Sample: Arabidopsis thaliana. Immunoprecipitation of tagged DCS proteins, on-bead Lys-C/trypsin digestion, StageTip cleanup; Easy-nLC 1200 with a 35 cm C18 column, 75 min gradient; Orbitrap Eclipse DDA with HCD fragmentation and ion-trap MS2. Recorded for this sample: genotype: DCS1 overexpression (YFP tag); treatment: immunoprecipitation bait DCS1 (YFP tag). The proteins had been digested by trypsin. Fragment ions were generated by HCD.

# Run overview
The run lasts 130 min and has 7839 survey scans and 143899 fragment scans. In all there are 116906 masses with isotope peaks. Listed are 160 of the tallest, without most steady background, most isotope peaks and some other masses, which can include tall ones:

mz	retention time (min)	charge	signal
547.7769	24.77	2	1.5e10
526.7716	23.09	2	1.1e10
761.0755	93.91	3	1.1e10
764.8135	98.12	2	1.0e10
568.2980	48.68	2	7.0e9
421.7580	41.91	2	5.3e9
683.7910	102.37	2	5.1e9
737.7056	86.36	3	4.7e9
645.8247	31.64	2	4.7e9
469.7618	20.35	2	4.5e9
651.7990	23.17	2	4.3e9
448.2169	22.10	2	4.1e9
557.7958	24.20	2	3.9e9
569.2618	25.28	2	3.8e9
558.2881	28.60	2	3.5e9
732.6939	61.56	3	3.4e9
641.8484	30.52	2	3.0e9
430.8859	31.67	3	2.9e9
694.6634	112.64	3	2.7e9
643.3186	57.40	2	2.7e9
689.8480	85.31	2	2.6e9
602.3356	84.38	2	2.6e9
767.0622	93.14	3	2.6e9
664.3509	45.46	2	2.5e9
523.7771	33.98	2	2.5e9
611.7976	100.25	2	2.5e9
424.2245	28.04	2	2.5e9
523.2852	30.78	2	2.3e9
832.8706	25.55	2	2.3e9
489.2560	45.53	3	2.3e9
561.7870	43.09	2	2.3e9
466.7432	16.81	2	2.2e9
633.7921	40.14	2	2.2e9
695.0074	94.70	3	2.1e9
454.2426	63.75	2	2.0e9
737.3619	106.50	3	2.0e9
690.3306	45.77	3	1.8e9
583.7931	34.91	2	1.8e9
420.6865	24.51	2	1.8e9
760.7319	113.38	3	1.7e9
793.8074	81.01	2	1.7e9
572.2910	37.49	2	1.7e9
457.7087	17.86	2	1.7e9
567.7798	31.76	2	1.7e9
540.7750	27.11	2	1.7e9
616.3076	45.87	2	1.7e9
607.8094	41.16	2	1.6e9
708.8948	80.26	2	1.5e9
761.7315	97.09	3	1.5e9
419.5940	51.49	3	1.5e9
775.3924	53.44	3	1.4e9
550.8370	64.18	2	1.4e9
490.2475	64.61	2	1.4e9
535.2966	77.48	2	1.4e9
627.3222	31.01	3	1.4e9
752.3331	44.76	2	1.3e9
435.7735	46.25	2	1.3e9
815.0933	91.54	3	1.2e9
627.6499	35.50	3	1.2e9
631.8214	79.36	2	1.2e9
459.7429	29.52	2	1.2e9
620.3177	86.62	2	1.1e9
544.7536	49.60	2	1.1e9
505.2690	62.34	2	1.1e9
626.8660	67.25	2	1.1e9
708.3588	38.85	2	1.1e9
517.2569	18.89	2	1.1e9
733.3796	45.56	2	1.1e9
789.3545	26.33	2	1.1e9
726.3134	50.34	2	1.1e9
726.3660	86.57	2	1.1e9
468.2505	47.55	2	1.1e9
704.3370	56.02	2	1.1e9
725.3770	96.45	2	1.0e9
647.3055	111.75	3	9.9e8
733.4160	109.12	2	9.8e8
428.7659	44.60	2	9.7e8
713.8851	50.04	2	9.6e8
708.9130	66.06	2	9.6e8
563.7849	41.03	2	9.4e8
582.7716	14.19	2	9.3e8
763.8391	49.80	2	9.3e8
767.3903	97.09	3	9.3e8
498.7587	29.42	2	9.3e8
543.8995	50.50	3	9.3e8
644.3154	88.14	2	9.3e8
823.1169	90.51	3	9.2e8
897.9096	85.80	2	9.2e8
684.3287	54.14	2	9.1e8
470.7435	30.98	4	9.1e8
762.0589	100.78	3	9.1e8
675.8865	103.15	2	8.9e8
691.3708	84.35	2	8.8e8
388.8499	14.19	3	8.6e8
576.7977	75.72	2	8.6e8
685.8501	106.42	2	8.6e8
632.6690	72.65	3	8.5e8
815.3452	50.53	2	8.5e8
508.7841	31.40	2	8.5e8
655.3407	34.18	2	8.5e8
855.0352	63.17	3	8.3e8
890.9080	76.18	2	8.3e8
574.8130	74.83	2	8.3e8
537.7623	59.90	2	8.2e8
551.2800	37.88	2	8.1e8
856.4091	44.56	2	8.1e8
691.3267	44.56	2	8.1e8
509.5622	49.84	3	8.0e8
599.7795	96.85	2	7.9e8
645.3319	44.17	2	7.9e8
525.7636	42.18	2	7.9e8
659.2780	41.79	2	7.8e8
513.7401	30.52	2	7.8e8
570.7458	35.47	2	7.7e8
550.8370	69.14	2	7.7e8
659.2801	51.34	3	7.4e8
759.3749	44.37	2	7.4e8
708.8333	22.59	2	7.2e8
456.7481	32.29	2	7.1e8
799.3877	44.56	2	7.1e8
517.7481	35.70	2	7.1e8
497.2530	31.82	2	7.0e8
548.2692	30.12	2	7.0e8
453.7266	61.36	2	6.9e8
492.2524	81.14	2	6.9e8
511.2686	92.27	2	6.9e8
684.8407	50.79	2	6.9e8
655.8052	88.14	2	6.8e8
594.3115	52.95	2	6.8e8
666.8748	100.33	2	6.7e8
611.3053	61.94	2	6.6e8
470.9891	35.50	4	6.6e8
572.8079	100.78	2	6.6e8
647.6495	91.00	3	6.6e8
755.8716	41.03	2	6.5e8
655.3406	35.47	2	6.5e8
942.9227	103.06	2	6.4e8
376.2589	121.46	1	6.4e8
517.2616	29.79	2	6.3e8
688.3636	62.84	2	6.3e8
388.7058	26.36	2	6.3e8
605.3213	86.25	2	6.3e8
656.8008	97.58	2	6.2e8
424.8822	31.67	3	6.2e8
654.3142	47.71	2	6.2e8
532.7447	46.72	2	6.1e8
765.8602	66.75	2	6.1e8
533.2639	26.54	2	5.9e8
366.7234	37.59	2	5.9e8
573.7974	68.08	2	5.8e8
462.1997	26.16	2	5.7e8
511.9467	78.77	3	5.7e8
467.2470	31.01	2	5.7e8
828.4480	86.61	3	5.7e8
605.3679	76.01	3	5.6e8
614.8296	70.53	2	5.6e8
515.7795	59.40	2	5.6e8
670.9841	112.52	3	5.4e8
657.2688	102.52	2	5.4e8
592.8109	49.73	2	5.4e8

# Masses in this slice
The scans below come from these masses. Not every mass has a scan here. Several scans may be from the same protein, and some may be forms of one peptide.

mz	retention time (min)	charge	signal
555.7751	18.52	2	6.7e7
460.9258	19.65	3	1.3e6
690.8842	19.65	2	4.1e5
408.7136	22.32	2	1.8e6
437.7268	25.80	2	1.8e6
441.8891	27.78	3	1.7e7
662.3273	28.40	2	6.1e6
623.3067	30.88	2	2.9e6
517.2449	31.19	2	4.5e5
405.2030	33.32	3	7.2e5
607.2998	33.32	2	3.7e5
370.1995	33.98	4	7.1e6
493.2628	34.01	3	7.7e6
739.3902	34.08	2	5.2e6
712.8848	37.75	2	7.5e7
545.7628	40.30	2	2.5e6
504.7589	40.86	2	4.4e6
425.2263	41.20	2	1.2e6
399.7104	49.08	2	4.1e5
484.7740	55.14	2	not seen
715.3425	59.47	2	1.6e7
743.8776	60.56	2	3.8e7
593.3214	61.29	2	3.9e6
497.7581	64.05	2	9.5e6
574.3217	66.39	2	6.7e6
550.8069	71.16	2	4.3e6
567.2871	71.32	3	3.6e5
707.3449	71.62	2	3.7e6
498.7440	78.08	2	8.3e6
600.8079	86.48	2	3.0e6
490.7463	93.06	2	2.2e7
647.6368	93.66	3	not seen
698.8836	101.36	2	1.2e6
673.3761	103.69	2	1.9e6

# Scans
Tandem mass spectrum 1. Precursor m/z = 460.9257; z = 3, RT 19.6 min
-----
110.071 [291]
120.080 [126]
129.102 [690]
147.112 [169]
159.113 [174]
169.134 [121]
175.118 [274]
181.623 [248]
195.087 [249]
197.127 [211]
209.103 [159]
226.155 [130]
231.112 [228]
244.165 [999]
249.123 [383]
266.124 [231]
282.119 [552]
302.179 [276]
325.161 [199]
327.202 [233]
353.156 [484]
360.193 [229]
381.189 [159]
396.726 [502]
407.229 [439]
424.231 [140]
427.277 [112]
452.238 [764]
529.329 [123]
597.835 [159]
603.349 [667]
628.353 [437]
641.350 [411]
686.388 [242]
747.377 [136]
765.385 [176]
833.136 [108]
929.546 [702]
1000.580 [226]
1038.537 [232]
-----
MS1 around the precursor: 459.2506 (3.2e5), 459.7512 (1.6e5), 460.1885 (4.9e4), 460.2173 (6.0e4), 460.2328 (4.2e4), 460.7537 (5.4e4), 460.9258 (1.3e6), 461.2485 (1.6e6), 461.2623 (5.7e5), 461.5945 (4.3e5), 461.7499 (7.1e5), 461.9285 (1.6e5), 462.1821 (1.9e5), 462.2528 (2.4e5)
Interpretation: VSGHAPTKPVYPK - 0.99
Matched peaks:
244.165: y2
929.546: y8
129.102: y1-H2O
603.349: y5
282.119: SGH internal
353.156: SGHA internal
407.229: y3
641.350: y12²⁺
110.071: immonium H
302.179: y5²⁺
686.388: PTKPVY internal
327.202: PTK internal
266.124: GHA internal
360.193: PVY internal
1000.580: y9
159.113: a2
147.112: y1
381.189: b4
597.835: y11²⁺
226.155: y2-H2O

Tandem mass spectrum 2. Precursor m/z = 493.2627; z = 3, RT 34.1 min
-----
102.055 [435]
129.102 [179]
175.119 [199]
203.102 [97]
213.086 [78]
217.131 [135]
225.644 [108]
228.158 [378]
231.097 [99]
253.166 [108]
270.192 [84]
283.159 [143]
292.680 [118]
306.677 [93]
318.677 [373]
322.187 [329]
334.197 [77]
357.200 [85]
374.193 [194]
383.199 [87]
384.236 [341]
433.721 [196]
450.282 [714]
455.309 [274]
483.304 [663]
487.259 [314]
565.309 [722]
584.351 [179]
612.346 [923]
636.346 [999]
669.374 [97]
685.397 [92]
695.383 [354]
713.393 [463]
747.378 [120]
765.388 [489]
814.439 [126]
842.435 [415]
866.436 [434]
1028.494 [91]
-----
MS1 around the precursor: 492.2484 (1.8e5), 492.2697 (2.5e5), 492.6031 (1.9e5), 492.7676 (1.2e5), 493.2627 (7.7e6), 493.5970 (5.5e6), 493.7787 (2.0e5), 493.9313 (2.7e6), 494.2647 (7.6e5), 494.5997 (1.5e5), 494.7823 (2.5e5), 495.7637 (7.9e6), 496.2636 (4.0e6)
Interpretation: LRNVETEADKFR - 0.99
Matched peaks:
636.346: y5
612.346: b5
565.309: y4
450.282: y3
483.304: b4
765.388: y6
713.393: b6
102.055: immonium E
866.436: y7
842.435: b7
318.677: y5²⁺
695.383: b6-H2O
384.236: b3
322.187: y2
487.259: precursor-H2O³⁺
455.309: a4
175.119: y1
433.721: y7²⁺
374.193: y6-H2O²⁺
584.351: a5
283.159: y4²⁺
217.131: y3-NH3²⁺
814.439: a7
747.378: y6-H2O
225.644: y3²⁺
253.166: b2-NH3
231.097: ET internal
203.102: ET-CO internal
306.677: b5²⁺
685.397: a6
1028.494: b9
383.199: y6²⁺
357.200: b6²⁺
270.192: b2
213.086: ET-H2O internal

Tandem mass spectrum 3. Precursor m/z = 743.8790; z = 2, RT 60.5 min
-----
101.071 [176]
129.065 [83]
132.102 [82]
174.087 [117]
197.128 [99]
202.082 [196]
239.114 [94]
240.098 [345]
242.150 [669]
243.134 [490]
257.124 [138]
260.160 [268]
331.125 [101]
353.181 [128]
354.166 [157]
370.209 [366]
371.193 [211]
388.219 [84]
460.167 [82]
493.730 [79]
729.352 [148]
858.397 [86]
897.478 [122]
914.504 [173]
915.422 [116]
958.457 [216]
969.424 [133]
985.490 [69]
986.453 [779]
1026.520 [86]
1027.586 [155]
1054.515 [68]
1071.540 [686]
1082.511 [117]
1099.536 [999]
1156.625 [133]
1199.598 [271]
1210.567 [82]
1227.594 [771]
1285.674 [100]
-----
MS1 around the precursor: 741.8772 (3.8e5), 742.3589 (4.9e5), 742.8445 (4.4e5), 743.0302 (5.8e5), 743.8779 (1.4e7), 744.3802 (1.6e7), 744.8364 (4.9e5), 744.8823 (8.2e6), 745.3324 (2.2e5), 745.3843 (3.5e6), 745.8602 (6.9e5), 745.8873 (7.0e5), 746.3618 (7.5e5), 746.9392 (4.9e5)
Interpretation: NSEELREGAIQQL - 0.99
Matched peaks:
1099.536: b10
986.453: b9
1227.594: b11
1071.540: a10
242.150: y2-H2O
243.134: y2-NH3
370.209: y3-H2O
1199.598: a11
260.160: y2
958.457: a9
371.193: y3-NH3
202.082: b2
101.071: immonium Q
914.504: y8
1027.586: y9
729.352: b6
257.124: QQ internal
1156.625: y10
969.424: b9-NH3
897.478: y8-NH3
174.087: a2
1082.511: b10-NH3
915.422: b8
331.125: b3
1285.674: y11
858.397: b7
388.219: y3
129.065: GA internal
1210.567: b11-NH3
132.102: y1
460.167: b4
493.730: b9²⁺

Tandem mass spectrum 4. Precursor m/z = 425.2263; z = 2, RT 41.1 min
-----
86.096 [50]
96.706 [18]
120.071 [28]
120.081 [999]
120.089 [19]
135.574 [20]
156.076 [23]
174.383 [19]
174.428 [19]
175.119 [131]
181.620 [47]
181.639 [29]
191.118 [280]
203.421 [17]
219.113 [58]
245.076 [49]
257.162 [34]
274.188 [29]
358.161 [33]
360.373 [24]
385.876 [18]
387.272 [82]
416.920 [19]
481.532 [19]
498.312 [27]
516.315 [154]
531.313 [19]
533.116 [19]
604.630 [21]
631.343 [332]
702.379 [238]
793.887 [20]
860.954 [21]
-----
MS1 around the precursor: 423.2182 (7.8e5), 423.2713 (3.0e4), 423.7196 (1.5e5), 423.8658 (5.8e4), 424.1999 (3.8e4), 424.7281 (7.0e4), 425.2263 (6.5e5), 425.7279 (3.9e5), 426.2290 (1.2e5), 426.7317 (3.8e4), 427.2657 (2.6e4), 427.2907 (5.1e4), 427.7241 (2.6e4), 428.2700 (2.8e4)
Interpretation: FADEIVR - 0.99
Matched peaks:
120.081: immonium F
631.343: y5
191.118: a2
702.379: y6
516.315: y4
175.119: y1
387.272: y3
219.113: b2
86.096: immonium L/I
245.076: DE internal
257.162: y2-NH3
358.161: DEI internal
274.188: y2

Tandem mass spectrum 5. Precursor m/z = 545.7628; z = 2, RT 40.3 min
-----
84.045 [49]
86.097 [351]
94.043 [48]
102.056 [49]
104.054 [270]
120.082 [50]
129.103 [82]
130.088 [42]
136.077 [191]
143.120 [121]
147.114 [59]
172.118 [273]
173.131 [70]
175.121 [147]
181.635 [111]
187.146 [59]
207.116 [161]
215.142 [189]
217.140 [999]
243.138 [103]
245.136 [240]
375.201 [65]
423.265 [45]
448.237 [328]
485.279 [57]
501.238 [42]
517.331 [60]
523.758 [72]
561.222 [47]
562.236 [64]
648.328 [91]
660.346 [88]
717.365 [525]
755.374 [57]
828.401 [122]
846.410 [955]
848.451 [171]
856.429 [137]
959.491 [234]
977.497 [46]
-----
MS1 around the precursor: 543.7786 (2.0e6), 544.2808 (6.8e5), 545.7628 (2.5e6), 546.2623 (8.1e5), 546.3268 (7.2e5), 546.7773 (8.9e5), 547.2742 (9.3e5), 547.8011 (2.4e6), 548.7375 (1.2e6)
Interpretation: MLEGDGLAER - 0.90
Matched peaks:
217.140: a2
846.410: y8
717.365: y7
86.097: immonium L/I
104.054: immonium M
245.136: b2
959.491: y9
215.142: LE-CO internal
175.121: y1
828.401: y8-H2O
243.138: LE internal
660.346: y6
375.201: y3
102.056: immonium E
84.045: immonium E-H2O

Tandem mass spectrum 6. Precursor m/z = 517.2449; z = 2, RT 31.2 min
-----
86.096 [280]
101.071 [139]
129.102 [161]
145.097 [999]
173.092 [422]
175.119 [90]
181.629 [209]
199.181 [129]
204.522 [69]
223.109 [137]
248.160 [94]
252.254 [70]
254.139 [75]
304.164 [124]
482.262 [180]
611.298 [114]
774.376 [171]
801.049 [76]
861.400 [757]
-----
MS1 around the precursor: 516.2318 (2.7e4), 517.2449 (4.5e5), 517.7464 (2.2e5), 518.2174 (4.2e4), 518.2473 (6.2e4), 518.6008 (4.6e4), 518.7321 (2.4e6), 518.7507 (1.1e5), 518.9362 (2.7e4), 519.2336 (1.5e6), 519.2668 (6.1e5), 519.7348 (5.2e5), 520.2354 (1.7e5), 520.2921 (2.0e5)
Interpretation: TASYEFSTK - 0.99
Matched peaks:
145.097: a2
861.400: y7
173.092: b2
482.262: y4
774.376: y6
129.102: y1-H2O
611.298: y5
248.160: y2

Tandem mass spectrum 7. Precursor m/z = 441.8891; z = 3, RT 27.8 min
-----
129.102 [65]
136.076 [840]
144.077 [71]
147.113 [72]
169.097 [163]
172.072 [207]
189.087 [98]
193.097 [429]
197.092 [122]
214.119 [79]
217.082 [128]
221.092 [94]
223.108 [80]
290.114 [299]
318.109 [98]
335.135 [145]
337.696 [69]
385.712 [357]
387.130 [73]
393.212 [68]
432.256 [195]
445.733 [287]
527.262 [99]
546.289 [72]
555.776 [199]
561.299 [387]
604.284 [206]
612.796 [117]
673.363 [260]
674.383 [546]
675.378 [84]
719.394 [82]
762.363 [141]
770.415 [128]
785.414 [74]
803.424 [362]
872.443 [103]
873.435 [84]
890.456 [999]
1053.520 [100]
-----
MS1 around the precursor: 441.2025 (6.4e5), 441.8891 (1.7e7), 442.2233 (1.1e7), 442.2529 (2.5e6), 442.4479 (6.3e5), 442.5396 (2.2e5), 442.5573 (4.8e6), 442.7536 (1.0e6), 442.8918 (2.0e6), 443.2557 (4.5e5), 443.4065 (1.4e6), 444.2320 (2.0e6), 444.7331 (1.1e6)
Interpretation: VNGYSEIEREK - 0.99
Matched peaks:
890.456: y7
136.076: immonium Y
674.383: y5
193.097: GY-CO internal
561.299: y4
803.424: y6
445.733: y7²⁺
172.072: NG internal
604.284: y10-NH3²⁺
555.776: y9²⁺
432.256: y3
335.135: NGY internal
217.082: SE internal
197.092: b2-NH3
612.796: y10²⁺
872.443: y7-H2O
1053.520: y8
527.262: y8²⁺
189.087: SE-CO internal
221.092: GY internal
873.435: y7-NH3
214.119: b2
785.414: y6-H2O
147.113: y1
144.077: NG-CO internal
337.696: y5²⁺
393.212: y6-H2O²⁺
129.102: y1-H2O

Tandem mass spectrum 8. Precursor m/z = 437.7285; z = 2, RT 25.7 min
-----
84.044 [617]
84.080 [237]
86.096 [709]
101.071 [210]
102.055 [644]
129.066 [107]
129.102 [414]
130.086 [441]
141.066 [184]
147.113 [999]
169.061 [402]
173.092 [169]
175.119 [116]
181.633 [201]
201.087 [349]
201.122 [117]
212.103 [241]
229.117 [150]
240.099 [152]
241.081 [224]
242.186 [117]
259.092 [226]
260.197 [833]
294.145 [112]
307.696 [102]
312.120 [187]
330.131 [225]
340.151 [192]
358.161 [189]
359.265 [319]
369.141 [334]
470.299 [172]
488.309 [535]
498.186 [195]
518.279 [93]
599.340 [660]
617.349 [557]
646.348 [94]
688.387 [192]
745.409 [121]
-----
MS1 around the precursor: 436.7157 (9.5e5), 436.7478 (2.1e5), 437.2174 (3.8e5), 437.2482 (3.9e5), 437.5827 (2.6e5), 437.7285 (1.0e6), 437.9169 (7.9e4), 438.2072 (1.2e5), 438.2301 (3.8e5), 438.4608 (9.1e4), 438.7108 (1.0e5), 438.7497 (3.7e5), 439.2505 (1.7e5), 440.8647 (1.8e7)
Interpretation: EGAEEVLK - 0.99
Matched peaks:
147.113: y1
260.197: y2
86.096: immonium L/I
599.340: y5-H2O
102.055: a1
84.044: immonium E-H2O
617.349: y5
488.309: y4
130.086: y1-NH3
129.102: y1-H2O
169.061: b2-H2O
201.087: AE internal
369.141: b4-H2O
359.265: y3
84.080: immonium K-NH3
259.092: EE internal
330.131: AEE internal
241.081: EE-H2O internal
101.071: GA-CO internal
498.186: b5-H2O
688.387: y6
340.151: EEV-H2O internal
358.161: EEV internal
312.120: AEE-H2O internal
470.299: y4-H2O
173.092: AE-CO internal
240.099: b3-H2O
229.117: EV internal
745.409: y7
201.122: EV-CO internal
242.186: y2-H2O
129.066: GA internal

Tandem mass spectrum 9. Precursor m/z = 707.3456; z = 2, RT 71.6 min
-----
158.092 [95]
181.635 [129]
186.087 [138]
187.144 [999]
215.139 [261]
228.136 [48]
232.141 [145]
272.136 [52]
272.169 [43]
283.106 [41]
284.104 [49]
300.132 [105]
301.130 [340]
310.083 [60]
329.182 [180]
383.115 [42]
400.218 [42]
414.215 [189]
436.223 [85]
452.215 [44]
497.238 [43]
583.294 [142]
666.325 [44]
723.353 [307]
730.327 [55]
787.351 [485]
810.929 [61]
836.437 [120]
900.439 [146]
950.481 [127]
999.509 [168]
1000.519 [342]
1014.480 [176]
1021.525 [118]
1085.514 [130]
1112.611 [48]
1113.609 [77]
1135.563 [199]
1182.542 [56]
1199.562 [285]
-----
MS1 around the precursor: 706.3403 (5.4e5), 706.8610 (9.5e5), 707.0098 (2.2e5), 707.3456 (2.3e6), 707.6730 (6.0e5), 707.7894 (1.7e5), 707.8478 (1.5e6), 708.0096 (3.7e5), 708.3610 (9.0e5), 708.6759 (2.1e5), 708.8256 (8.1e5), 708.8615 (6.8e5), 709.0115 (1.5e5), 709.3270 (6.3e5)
Interpretation: TINANIGM[Oxidation]FGTMK - 0.95
Matched peaks:
187.144: a2
787.351: y7
723.353: y7-CH4SO
1199.562: y11
215.139: b2
1135.563: y11-CH4SO
329.182: b3
1014.480: y9
900.439: y8
583.294: y5
186.087: NA internal
1085.514: y10
950.481: y9-CH4SO
836.437: y8-CH4SO
300.132: NAN internal
158.092: NA-CO internal
436.223: y4
1182.542: y11-NH3
730.327: y6
228.136: IN internal
666.325: y6-CH4SO
497.238: b5-NH3
400.218: b4

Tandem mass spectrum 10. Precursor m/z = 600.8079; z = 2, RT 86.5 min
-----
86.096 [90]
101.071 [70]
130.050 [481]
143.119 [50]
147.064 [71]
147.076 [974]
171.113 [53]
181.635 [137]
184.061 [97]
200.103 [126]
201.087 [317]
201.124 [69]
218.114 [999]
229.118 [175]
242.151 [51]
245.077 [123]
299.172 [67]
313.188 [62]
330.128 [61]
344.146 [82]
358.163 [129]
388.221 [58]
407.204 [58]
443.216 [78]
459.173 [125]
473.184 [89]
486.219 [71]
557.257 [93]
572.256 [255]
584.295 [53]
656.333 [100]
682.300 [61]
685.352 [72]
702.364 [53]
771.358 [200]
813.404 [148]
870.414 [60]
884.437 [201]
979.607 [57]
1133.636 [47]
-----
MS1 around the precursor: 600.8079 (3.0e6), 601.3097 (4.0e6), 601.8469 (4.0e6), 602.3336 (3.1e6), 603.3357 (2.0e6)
Interpretation: IDVDELQAVAQ - 0.99
Matched peaks:
218.114: y2
147.076: y1
130.050: y1-NH3
201.087: y2-NH3
572.256: b5
884.437: b8
229.118: b2
813.404: b7
358.163: DEL internal
200.103: y2-H2O
459.173: DVDE internal
245.077: DE internal
86.096: immonium L/I
344.146: VDE internal
443.216: b4
685.352: b6
486.219: DELQ internal
101.071: immonium Q
201.124: a2
299.172: y3-H2O
313.188: LQA internal
330.128: DVD internal
388.221: y4
171.113: AV internal
242.151: LQ internal
143.119: AV-CO internal

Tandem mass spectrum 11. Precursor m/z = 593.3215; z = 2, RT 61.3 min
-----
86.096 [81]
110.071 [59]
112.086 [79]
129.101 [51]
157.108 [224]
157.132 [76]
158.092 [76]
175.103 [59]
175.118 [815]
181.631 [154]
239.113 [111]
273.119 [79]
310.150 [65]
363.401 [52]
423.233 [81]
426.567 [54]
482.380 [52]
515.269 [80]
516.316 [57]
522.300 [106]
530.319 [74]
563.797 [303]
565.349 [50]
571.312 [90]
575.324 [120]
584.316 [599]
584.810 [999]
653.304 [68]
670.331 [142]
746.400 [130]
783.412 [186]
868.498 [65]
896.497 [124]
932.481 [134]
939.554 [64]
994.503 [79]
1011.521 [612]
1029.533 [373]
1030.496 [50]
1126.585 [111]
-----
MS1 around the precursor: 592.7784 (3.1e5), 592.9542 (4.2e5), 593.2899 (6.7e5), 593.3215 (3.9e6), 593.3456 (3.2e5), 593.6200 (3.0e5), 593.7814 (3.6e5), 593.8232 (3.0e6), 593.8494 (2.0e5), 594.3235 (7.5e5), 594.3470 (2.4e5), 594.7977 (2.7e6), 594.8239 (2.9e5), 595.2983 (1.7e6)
Interpretation: RPWTELIDR - 0.99
Matched peaks:
584.810: precursor-NH3²⁺
175.118: y1
1011.521: b8
584.316: precursor-H2O²⁺
1029.533: y8
157.108: y1-H2O
783.412: b6
670.331: b5
932.481: y7
746.400: y6
896.497: b7
86.096: immonium L/I
515.269: y8²⁺
273.119: y2-NH3
112.086: immonium R-NH3
994.503: b8-NH3
158.092: y1-NH3
653.304: b5-NH3
868.498: a7
516.316: y4

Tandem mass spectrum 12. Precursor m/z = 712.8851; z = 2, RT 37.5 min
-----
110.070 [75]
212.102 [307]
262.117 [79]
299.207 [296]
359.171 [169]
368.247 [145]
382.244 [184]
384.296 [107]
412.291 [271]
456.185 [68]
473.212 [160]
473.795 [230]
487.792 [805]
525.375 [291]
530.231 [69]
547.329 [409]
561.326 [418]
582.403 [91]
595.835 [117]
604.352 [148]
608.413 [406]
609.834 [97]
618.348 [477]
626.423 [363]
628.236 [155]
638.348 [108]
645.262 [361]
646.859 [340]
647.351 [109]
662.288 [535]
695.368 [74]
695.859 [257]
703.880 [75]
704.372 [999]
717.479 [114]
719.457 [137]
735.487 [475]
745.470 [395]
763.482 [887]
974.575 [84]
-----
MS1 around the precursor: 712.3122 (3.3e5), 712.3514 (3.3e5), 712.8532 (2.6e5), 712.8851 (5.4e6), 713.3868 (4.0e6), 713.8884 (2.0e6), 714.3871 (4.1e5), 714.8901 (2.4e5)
Interpretation: unknown

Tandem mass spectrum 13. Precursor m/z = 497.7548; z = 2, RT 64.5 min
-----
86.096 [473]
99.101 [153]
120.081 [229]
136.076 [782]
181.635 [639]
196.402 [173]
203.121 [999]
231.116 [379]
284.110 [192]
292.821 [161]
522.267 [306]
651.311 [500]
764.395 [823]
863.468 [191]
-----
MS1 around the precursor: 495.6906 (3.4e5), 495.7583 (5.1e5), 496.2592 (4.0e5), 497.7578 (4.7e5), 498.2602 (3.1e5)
Interpretation: MVIEEAFR - 0.99
Matched peaks:
203.121: a2
764.395: y6
651.311: y5
86.096: immonium L/I
231.116: b2
522.267: y4
120.081: immonium F
863.468: y7

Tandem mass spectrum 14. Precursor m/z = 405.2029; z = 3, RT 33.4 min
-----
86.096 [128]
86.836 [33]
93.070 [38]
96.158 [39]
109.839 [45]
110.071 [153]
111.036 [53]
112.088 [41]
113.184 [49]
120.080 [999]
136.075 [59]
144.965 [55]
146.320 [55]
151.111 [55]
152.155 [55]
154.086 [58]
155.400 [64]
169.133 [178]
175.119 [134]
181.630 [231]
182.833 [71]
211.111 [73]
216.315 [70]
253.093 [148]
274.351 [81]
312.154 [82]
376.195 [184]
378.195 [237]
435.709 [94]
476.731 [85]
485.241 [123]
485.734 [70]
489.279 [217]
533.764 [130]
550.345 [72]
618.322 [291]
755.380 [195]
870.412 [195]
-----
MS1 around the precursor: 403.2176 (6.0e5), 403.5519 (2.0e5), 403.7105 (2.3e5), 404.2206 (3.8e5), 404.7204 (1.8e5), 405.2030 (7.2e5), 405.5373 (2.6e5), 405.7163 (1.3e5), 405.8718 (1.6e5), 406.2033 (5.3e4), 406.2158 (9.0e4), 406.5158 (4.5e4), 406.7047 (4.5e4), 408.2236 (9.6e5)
Interpretation: FPVDHEINSR - 0.99
Matched peaks:
120.080: immonium F
618.322: y5
378.195: y6²⁺
489.279: y4
755.380: y6
870.412: y7
376.195: y3
110.071: immonium H
253.093: DH internal
175.119: y1
533.764: y9²⁺
86.096: immonium L/I
485.241: y8²⁺
435.709: y7²⁺
476.731: b8²⁺
312.154: PVD internal
112.088: immonium R-NH3

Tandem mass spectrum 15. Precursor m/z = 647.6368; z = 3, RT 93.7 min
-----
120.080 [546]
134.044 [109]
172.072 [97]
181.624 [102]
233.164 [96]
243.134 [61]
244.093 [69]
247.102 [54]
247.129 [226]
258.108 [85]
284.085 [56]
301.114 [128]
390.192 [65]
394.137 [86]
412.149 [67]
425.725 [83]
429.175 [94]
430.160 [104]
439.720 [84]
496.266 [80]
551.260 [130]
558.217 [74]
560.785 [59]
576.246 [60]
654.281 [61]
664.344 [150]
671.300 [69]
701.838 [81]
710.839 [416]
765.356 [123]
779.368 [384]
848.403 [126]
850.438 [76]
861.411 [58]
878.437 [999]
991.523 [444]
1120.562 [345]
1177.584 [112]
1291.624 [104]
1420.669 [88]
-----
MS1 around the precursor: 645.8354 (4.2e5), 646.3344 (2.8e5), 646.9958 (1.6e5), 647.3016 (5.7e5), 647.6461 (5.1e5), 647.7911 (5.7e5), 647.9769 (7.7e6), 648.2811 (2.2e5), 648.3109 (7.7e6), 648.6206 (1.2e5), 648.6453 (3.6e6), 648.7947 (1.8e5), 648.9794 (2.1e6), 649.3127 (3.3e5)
Interpretation: no peptide assigned

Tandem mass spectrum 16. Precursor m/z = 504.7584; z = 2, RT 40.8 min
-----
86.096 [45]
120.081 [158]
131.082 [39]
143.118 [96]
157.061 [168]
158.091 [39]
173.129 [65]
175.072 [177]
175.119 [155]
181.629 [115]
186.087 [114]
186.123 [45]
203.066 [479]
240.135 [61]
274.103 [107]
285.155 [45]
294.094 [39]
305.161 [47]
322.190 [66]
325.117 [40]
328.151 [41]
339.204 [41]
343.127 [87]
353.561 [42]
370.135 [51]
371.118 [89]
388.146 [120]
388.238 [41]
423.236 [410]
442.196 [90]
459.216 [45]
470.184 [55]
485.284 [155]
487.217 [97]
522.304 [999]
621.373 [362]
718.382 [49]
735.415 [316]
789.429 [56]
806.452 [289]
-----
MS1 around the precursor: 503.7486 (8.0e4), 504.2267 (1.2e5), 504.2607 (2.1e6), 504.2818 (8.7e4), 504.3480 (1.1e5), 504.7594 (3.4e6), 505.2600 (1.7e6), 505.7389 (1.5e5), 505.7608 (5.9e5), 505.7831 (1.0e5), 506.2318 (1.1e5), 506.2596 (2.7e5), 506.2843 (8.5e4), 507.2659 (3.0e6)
Interpretation: SDANVVTFR - 0.99
Matched peaks:
522.304: y4
203.066: b2
423.236: y3
621.373: y5
735.415: y6
806.452: y7
175.072: a2
120.081: immonium F
175.119: y1
388.146: b4
186.087: AN internal
274.103: b3
487.217: b5
371.118: b4-NH3
322.190: y2
789.429: y7-NH3
470.184: b5-NH3
370.135: b4-H2O
718.382: y6-NH3
305.161: y2-NH3
285.155: ANV internal
158.091: y1-NH3

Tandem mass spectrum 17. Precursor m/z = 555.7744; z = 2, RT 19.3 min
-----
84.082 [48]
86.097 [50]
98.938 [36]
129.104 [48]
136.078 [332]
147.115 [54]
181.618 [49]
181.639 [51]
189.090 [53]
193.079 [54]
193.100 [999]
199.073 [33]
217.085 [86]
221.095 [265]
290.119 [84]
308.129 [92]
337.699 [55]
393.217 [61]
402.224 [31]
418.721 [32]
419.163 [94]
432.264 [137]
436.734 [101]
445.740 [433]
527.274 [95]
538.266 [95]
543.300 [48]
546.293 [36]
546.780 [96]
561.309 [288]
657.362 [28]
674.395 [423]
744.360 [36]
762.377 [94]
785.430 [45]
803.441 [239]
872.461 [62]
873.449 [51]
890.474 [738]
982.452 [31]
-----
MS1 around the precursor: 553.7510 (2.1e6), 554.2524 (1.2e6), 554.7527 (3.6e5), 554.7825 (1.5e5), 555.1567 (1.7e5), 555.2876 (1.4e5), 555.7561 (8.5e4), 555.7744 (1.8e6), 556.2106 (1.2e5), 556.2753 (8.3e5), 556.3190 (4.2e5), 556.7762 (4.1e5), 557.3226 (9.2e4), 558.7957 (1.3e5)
Compared with scan 7, this peptide measures about 213.11 Da lighter. The peaks in common include that scan's y3, y4, y5, y5²⁺, y6, y7, y7²⁺ and y8²⁺.
Interpretation: GYSEIEREK - 0.99
Matched peaks:
193.100: a2
890.474: y7
445.740: y7²⁺
674.395: y5
136.078: immonium Y
561.309: y4
221.095: b2
803.441: y6
432.264: y3
436.734: y7-H2O²⁺
546.780: precursor-H2O²⁺
527.274: y8²⁺
419.163: b4-H2O
308.129: b3
217.085: SE internal
290.119: b3-H2O
872.461: y7-H2O
393.217: y6-H2O²⁺
337.699: y5²⁺
147.115: y1
189.090: SE-CO internal
873.449: y7-NH3
86.097: immonium L/I
84.082: immonium K-NH3
543.300: y4-H2O
129.104: y1-H2O
785.430: y6-H2O
199.073: SE-H2O internal
402.224: y6²⁺
657.362: y5-NH3

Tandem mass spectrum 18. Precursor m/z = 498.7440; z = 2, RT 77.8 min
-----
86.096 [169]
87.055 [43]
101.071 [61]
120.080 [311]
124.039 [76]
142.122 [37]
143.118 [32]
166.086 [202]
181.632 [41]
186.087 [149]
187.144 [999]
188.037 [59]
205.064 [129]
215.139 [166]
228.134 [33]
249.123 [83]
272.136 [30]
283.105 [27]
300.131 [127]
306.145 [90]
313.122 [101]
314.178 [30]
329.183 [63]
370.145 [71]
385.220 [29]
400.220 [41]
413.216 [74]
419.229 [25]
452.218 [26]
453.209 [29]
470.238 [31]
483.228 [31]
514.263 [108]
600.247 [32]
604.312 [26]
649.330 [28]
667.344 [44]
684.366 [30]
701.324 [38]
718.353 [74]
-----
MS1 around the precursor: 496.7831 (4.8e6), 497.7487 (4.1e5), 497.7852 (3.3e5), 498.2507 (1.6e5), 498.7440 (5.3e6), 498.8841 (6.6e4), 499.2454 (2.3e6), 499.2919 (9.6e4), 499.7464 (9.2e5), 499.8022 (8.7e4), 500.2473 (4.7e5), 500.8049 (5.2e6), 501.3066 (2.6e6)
Relative to scan 9, the neutral mass is about 417.20 Da lighter. Shared peaks include scan 9's b2, b3 and b4. Shifted by that mass: scan 9's y5 to 166.086 (y1 here), y6 to 313.122 (y2 here), y7 to 370.145 (y3 here), y8 to 483.228 (y4 here).
Interpretation: TINANIGM[Oxidation]F - 0.99
Matched peaks:
187.144: a2
120.080: immonium F
166.086: y1
86.096: immonium L/I
215.139: b2
186.087: NA internal
205.064: GM[Oxidation] internal
300.131: NAN internal
514.263: b5
313.122: y2
306.145: y3-CH4SO
249.123: y2-CH4SO
413.216: INAN internal
718.353: y7-CH4SO
370.145: y3
329.183: b3
667.344: b7-NH3
87.055: immonium N
400.220: b4
228.134: IN internal
483.228: y4
684.366: b7
604.312: y6-CH4SO
419.229: y4-CH4SO

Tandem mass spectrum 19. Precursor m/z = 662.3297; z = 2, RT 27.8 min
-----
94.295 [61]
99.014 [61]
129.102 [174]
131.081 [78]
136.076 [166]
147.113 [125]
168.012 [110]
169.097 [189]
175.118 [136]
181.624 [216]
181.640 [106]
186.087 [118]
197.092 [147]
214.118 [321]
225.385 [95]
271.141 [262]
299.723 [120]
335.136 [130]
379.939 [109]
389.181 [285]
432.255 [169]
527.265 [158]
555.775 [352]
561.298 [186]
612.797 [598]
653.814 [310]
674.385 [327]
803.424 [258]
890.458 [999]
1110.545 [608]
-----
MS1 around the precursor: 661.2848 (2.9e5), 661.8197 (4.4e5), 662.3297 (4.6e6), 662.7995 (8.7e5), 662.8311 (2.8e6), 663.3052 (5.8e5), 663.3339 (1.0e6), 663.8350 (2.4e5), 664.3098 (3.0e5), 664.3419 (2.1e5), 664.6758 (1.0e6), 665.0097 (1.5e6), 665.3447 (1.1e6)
Same neutral mass as scan 7, in a different charge state and at about the same time. Recurring here: scan 7's y3, y4, y5, y6, y7, y8²⁺, y9²⁺ and y10²⁺.
Interpretation: VNGYSEIEREK - 0.99
Matched peaks:
890.458: y7
1110.545: y9
612.797: y10²⁺
555.775: y9²⁺
674.385: y5
214.118: b2
653.814: precursor-NH3²⁺
271.141: b3
803.424: y6
561.298: y4
129.102: y1-H2O
432.255: y3
136.076: immonium Y
527.265: y8²⁺
197.092: b2-NH3
335.136: NGY internal
147.113: y1

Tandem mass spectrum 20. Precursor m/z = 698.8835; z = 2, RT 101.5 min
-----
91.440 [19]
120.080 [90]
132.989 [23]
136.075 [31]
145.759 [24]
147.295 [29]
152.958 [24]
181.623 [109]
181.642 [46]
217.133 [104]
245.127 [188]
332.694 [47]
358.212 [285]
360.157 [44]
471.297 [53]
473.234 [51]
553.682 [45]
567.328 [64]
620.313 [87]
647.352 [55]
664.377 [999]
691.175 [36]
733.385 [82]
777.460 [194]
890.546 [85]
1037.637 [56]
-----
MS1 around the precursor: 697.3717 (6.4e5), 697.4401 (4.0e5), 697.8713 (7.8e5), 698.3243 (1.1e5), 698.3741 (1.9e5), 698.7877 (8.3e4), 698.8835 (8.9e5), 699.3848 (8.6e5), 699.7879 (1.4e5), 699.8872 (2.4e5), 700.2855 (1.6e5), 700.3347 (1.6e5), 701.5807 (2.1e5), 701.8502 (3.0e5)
Interpretation: FDPFLLPPTPPR - 0.90
Matched peaks:
664.377: y6
358.212: PFL internal
777.460: y7
245.127: PF internal
217.133: PF-CO internal
120.080: immonium F
620.313: b5
890.546: y8
733.385: b6
567.328: y5
647.352: y6-NH3
471.297: PFLL internal
332.694: y6²⁺
360.157: b3

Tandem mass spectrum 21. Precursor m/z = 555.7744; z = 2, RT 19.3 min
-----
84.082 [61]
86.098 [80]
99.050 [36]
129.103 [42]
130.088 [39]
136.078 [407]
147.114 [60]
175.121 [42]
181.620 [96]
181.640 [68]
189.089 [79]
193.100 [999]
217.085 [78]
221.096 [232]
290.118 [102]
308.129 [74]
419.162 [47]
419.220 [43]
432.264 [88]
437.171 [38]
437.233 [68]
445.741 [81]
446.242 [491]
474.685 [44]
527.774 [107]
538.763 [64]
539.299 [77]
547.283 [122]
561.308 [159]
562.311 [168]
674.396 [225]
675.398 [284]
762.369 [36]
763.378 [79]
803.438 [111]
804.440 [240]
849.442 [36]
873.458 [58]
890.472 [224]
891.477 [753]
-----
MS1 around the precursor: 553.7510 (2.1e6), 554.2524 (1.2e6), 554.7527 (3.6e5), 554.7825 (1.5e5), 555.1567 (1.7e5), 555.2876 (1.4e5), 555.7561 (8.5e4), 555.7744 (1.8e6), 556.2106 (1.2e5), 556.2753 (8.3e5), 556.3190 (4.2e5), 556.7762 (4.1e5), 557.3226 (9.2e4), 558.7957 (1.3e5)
The same precursor as scan 17 and at about the same time. The peaks in common include that scan's b3, y1, y3, y4, y5, y6, y7 and y7²⁺.
Interpretation: GYSEIEREK - 0.99
Matched peaks:
193.100: a2
136.078: immonium Y
221.096: b2
674.396: y5
890.472: y7
561.308: y4
803.438: y6
290.118: b3-H2O
432.264: y3
445.741: y7²⁺
86.098: immonium L/I
189.089: SE-CO internal
217.085: SE internal
308.129: b3
84.082: immonium K-NH3
147.114: y1
419.162: b4-H2O
129.103: y1-H2O
130.088: y1-NH3
437.171: b4

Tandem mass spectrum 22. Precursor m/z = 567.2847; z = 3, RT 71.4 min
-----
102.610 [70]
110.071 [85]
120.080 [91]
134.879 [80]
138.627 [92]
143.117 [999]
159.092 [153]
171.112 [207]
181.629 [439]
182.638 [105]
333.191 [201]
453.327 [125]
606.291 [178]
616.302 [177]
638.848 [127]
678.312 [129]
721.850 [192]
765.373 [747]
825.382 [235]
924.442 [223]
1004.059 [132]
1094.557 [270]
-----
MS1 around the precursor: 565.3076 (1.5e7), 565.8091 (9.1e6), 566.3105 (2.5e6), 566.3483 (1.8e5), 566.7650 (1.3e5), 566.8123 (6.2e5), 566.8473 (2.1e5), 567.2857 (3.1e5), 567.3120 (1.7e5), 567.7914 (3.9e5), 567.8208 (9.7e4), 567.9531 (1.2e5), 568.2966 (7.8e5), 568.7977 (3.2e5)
Interpretation: AVSPNHGIVFDETWK - 0.99
Matched peaks:
143.117: a2
765.373: y13²⁺
1094.557: y9
825.382: y6
924.442: y7
171.112: b2
333.191: y2
721.850: y12²⁺
606.291: b6
616.302: y10²⁺
159.092: immonium W
678.312: y5
120.080: immonium F
110.071: immonium H

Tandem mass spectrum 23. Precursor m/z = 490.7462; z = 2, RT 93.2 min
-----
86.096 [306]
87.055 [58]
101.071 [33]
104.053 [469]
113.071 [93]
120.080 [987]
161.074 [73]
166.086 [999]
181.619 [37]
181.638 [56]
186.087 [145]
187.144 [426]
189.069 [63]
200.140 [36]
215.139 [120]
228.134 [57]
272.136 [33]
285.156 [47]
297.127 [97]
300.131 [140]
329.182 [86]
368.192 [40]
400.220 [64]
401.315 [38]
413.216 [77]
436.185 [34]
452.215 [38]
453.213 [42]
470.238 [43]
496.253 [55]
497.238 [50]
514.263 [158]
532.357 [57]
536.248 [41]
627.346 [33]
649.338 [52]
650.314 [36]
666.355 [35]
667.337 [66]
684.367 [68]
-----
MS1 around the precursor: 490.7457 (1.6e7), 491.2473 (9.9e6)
Against scan 18, the neutral mass is about 16.00 Da lighter. Recurring here: scan 18's b2, b3, b4, b5, b7 and y1. Moved by the same mass: scan 18's y2 to 297.127.
Interpretation: TINANIGMF - 0.99
Matched peaks:
166.086: y1
120.080: immonium F
104.053: immonium M
187.144: a2
86.096: immonium L/I
514.263: b5
186.087: NA internal
300.131: NAN internal
215.139: b2
297.127: y2
329.182: b3
413.216: INAN internal
161.074: GM-CO internal
684.367: b7
667.337: b7-NH3
400.220: b4
189.069: GM internal
87.055: immonium N
228.134: IN internal
496.253: b5-H2O
497.238: b5-NH3
285.156: NIG internal
200.140: IN-CO internal
666.355: b7-H2O
627.346: b6

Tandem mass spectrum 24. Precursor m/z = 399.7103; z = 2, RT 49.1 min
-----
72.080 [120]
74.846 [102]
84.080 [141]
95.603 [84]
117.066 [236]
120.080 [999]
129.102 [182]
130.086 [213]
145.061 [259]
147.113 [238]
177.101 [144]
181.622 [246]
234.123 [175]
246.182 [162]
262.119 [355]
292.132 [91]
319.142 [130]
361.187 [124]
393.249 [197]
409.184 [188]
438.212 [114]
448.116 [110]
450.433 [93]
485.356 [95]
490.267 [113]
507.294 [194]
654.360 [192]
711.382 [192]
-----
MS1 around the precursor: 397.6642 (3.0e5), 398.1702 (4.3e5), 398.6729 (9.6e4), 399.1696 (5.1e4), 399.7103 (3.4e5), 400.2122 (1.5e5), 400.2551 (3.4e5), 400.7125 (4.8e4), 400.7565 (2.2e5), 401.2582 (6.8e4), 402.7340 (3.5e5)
Interpretation: SGFNFVK - 0.99
Matched peaks:
120.080: immonium F
262.119: FN internal
145.061: b2
147.113: y1
117.066: a2
130.086: y1-NH3
393.249: y3
507.294: y4
654.360: y5
711.382: y6
409.184: FNF internal
129.102: y1-H2O
234.123: FN-CO internal
246.182: y2
84.080: immonium K-NH3
319.142: GFN internal
361.187: NFV internal
72.080: immonium V
490.267: y4-NH3
292.132: b3

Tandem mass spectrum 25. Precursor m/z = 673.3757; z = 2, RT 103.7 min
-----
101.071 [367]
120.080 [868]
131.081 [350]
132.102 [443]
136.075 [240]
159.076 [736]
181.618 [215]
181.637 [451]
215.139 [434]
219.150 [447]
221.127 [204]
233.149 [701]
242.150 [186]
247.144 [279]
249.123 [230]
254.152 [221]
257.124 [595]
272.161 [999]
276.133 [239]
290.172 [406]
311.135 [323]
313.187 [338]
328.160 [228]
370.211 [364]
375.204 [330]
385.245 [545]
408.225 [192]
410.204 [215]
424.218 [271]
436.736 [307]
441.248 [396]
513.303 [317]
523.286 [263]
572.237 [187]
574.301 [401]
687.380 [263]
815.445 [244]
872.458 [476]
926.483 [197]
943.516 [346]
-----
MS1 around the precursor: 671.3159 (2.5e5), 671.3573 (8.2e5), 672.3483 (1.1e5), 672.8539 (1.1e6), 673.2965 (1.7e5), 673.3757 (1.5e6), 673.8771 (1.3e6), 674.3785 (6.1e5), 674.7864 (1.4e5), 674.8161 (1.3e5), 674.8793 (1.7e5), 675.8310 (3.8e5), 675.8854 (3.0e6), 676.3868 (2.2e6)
Interpretation: VFQQALQGAIGTL - 0.90; alternatively VFQQALQGALGTL - 0.10
Matched peaks (top candidate):
272.161: y3-H2O
120.080: immonium F
159.076: GT internal
233.149: y2
257.124: QQ internal
385.245: y4-H2O
872.458: b8
219.150: a2
132.102: y1
215.139: y2-H2O
290.172: y3
574.301: b5
441.248: QQAL internal
101.071: immonium Q
370.211: ALQG internal
131.081: GT-CO internal
943.516: b9
313.187: QAL internal
375.204: b3
513.303: y6-H2O
247.144: b2
687.380: b6
815.445: b7
276.133: FQ internal
328.160: QQA internal
926.483: b9-NH3
242.150: LQ internal

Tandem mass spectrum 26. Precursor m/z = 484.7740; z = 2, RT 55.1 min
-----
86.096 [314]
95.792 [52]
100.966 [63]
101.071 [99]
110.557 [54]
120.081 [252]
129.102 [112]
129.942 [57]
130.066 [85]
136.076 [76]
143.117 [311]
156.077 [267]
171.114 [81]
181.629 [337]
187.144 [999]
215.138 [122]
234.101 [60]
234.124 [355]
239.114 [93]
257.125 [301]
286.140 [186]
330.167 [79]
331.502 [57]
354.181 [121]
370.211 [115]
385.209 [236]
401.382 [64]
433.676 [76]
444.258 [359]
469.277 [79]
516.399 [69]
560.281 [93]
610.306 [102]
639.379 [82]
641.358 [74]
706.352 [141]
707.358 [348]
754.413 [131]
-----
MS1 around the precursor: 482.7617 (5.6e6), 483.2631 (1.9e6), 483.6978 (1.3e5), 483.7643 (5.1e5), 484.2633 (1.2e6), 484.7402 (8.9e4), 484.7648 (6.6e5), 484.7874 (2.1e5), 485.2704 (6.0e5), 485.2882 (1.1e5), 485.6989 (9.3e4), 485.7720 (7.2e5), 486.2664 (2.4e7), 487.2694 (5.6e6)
Interpretation: TLDAVVITH - 0.99
Matched peaks:
187.144: a2
86.096: immonium L/I
257.125: y2
156.077: y1
385.209: DAVV internal
286.140: DAV internal
754.413: y7
215.138: b2
370.211: y3
239.114: y2-H2O
639.379: y6
469.277: y4
330.167: b3

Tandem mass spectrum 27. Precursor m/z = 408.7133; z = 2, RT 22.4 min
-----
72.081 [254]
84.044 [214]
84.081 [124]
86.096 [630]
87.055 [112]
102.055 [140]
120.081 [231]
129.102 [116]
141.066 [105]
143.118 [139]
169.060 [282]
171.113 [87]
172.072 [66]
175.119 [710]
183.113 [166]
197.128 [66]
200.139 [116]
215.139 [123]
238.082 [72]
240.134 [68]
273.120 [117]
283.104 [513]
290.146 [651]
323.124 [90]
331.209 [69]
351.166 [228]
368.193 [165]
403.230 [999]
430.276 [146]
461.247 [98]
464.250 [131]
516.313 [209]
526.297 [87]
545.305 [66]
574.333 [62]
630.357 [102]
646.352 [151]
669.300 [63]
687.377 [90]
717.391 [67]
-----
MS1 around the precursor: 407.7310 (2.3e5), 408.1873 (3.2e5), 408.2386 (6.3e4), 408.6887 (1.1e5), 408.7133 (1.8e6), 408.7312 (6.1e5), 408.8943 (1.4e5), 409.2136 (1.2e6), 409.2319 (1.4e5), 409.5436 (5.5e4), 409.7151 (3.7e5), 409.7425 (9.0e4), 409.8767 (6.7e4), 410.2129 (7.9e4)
Interpretation: EGNIIDR - 0.99
Matched peaks:
403.230: y3
175.119: y1
290.146: y2
86.096: immonium L/I
283.104: b3-H2O
169.060: b2-H2O
84.044: immonium E-H2O
516.313: y4
102.055: a1
273.120: a3
87.055: immonium N
630.357: y5
687.377: y6
172.072: GN internal

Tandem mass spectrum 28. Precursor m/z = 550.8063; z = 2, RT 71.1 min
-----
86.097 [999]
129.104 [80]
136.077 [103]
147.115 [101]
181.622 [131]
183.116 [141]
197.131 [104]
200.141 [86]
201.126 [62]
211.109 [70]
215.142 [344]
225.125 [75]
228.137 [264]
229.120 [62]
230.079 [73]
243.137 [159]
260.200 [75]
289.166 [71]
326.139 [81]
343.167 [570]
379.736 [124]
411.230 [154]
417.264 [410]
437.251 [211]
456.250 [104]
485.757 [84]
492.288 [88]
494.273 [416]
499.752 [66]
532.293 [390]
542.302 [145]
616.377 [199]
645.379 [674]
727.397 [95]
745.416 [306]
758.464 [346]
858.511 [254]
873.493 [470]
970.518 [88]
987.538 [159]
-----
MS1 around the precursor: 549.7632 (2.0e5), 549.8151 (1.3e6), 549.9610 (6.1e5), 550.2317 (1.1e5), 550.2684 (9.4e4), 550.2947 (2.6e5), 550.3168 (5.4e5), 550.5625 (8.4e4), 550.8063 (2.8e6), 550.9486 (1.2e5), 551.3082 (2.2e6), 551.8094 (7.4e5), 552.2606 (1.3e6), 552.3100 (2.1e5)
Interpretation: LNDLLDNRK - 0.99
Matched peaks:
86.097: immonium L/I
645.379: y5
343.167: b3
873.493: y7
494.273: y8²⁺
417.264: y3
532.293: y4
758.464: y6
228.137: b2
437.251: y7²⁺
987.538: y8
542.302: precursor-NH3²⁺
379.736: y6²⁺
456.250: b4
147.115: y1
970.518: y8-NH3
200.141: a2
485.757: y8-NH3²⁺
326.139: b3-NH3
129.104: y1-H2O
230.079: ND internal
211.109: b2-NH3
229.120: DL internal
201.126: DL-CO internal

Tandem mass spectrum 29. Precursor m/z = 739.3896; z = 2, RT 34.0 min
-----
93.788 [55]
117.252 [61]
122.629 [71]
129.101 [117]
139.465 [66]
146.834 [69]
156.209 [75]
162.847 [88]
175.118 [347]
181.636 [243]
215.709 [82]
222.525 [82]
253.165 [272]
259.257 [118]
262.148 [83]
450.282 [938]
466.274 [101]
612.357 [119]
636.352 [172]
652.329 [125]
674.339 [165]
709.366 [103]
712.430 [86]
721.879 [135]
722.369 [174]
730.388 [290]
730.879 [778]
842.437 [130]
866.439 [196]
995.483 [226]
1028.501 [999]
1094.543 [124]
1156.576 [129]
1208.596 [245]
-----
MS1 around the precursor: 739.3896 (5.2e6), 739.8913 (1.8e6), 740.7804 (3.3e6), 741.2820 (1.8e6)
Same neutral mass as scan 2, at another charge and at about the same time. Recurring here: that scan's b5, b7, b9, y1, y3, y5 and y7.
Interpretation: LRNVETEADKFR - 0.99
Matched peaks:
1028.501: b9
450.282: y3
730.879: precursor-NH3²⁺
175.118: y1
730.388: precursor-H2O²⁺
253.165: b2-NH3
1208.596: y10
995.483: y8
866.439: y7
636.352: y5
674.339: y11-NH3²⁺
842.437: b7
1156.576: b10
652.329: b11²⁺
1094.543: y9
612.357: b5
466.274: b4-NH3

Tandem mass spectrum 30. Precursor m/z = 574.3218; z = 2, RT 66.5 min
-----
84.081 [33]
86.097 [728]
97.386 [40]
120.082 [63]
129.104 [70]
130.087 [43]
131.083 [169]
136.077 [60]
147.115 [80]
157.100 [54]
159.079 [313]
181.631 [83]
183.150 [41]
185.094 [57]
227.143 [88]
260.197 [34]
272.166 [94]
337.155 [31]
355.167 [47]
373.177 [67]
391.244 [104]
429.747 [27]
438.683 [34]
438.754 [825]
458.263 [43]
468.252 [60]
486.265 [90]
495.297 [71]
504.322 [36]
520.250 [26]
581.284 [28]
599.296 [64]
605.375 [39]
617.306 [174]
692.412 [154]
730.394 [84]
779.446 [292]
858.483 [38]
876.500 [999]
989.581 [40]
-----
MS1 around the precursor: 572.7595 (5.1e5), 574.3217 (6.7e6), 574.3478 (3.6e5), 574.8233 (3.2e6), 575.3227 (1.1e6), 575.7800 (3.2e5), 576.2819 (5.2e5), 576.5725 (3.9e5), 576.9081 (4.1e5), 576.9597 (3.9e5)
Interpretation: SALPSSTIMIK - 0.99
Matched peaks:
876.500: y8
438.754: y8²⁺
86.097: immonium L/I
159.079: b2
779.446: y7
617.306: PSSTIM internal
131.083: a2
692.412: y6
391.244: y3
272.166: b3
486.265: PSSTI internal
147.115: y1
495.297: y9²⁺
129.104: y1-H2O
373.177: PSST internal
185.094: PS internal
157.100: PS-CO internal
130.087: y1-NH3
989.581: y9
605.375: y5
858.483: y8-H2O
504.322: y4
260.197: y2
84.081: immonium K-NH3
429.747: y8-H2O²⁺

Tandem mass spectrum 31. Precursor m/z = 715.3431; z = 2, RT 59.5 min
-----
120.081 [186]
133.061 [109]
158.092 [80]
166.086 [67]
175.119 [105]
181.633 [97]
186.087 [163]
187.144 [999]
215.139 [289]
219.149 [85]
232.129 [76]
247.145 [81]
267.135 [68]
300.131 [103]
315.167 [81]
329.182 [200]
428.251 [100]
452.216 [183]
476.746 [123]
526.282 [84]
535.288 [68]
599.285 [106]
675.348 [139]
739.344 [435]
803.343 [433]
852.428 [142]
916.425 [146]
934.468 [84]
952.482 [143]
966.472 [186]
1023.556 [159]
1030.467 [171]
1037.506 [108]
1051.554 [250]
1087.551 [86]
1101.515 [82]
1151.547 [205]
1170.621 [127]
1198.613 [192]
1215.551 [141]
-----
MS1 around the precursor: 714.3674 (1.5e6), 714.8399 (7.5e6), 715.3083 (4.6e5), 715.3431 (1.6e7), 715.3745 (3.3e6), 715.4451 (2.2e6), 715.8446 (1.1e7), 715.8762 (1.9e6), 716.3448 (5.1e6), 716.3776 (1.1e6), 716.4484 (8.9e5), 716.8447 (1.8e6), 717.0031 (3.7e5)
Relative to scan 9, the neutral mass is about 16.00 Da heavier. The peaks in common include scan 9's b2 and b3. Shifted by that mass: that scan's y4 to 452.216, y5 to 599.285, y7 to 803.343, y8 to 916.425, y9 to 1030.467.
Interpretation: TINANIGM[Oxidation]FGTM[Oxidation]K - 0.99
Matched peaks:
187.144: a2
739.344: y7-CH4SO
803.343: y7
215.139: b2
1151.547: y11-CH4SO
329.182: b3
120.081: immonium F
966.472: y9-CH4SO
452.216: y4
1030.467: y9
186.087: NA internal
916.425: y8
852.428: y8-CH4SO
1215.551: y11
1037.506: y10-CH4SO
599.285: y5
300.131: NAN internal
1101.515: y10
158.092: NA-CO internal
535.288: y5-CH4SO

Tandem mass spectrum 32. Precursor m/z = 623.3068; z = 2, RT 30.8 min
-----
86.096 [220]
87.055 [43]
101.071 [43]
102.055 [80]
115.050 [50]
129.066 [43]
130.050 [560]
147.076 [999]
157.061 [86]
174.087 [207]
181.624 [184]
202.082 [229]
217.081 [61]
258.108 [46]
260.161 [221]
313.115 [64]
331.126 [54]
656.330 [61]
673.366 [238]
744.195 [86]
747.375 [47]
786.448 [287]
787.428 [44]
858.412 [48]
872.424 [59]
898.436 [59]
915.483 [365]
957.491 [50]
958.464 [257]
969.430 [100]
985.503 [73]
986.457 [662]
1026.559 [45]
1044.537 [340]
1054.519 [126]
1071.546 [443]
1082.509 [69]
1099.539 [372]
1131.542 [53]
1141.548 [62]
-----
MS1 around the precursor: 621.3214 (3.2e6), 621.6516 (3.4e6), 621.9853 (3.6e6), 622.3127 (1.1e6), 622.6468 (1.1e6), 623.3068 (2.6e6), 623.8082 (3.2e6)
Compared with scan 3, the neutral mass is about 241.14 Da lighter. Recurring here: scan 3's b2, b3, b9 and b10. Shifted by that mass: that scan's y3 to 147.076 (y1 here), y8 to 673.366 (y6 here), y9 to 786.448 (y7 here), y10 to 915.483 (y8 here), y11 to 1044.537 (y9 here).
Interpretation: NSEELREGAIQ - 0.99
Matched peaks:
147.076: y1
986.457: b9
130.050: y1-NH3
1071.546: a10
1099.539: b10
915.483: y8
1044.537: y9
786.448: y7
958.464: a9
673.366: y6
202.082: b2
260.161: y2
86.096: immonium L/I
174.087: a2
969.430: b9-NH3
102.055: immonium E
1082.509: b10-NH3
313.115: b3-H2O
217.081: SE internal
656.330: y6-NH3
331.126: b3
258.108: EGA internal
101.071: immonium Q
87.055: a1
129.066: y1-H2O

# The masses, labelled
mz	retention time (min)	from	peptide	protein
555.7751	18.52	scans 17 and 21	GYSEIEREK	atpF
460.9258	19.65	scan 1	VSGHAPTKPVYPK	CER2
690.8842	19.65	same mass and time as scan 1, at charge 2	VSGHAPTKPVYPK	CER2
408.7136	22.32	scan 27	EGNIIDR	TRX5
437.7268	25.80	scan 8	EGAEEVLK	CYP71B5 (or a close relative)
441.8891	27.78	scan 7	VNGYSEIEREK	atpF
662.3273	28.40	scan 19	VNGYSEIEREK	atpF
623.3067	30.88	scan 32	NSEELREGAIQ	atpF
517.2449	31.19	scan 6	TASYEFSTK	hypothetical protein (A0A7G2ERY8)
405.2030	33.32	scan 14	FPVDHEINSR	Appr-1-p processing enzyme family protein (Q94JV1)
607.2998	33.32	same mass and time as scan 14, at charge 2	FPVDHEINSR	Appr-1-p processing enzyme family protein (Q94JV1)
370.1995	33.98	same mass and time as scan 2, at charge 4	LRNVETEADKFR	atpF
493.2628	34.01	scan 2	LRNVETEADKFR	atpF
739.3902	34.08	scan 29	LRNVETEADKFR	atpF
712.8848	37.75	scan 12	no label	-
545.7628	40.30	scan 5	MLEGDGLAER	BAK1 (or a close relative)
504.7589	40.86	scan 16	SDANVVTFR	PTC52
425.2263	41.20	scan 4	FADEIVR	hypothetical protein (A0A7G2ERY8)
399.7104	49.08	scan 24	SGFNFVK	Appr-1-p processing enzyme family protein (Q94JV1)
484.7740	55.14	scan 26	TLDAVVITH	Metallo-beta-lactamase domain-containing protein (A0A654F6W7)
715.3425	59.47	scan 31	TINANIGM[Oxidation]FGTM[Oxidation]K	atpF
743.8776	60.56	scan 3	NSEELREGAIQQL	atpF
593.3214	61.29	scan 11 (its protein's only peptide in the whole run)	RPWTELIDR	PRA1B1 (rests on one peptide)
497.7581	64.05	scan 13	MVIEEAFR	CYP71B5
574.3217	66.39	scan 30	SALPSSTIMIK	CLPR4
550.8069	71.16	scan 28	LNDLLDNRK	atpF
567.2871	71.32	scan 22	AVSPNHGIVFDETWK	At2g32450 (or a close relative)
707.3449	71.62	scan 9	TINANIGM[Oxidation]FGTMK	atpF
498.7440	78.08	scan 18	TINANIGM[Oxidation]F	atpF
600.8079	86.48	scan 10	IDVDELQAVAQ	TRX5
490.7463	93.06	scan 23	TINANIGMF	atpF
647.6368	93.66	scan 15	no label	-
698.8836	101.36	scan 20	FDPFLLPPTPPR	PTC52
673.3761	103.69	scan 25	VFQQALQGAIGTL	atpF

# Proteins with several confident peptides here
- Scans 2, 3, 7, 9, 17, 18, 19, 21, 23, 25, 28, 29, 31 and 32: 9 peptides of ATP synthase subunit b, chloroplastic (atpF, P56759). These scans cover residues 49-57, 66-78, 85-107, 144-156 and 168-180 of its 184 residues.
- Scans 4 and 6: 2 peptides of hypothetical protein (AT9943_LOCUS13806, A0A7G2ERY8). These scans cover residues 142-150 and 265-271 of its 513 residues.
- Scans 8 and 13: 2 peptides of Cytochrome P450 71B5 (CYP71B5, O65784). These scans cover residues 79-86 and 353-360 of its 498 residues. 1 of the peptides could also come from a close relative.
- Scans 10 and 27: 2 peptides of Thioredoxin H5 (TRX5, Q39241). These scans cover residues 64-74 and 89-95 of its 118 residues.
- Scans 14 and 24: 2 peptides of Appr-1-p processing enzyme family protein (At1g69340, Q94JV1). These scans cover residues 77-86 and 352-358 of its 562 residues.
- Scans 16 and 20: 2 peptides of Protochlorophyllide-dependent translocon component 52, chloroplastic (PTC52, Q8W496). These scans cover residues 433-441 and 458-469 of its 559 residues.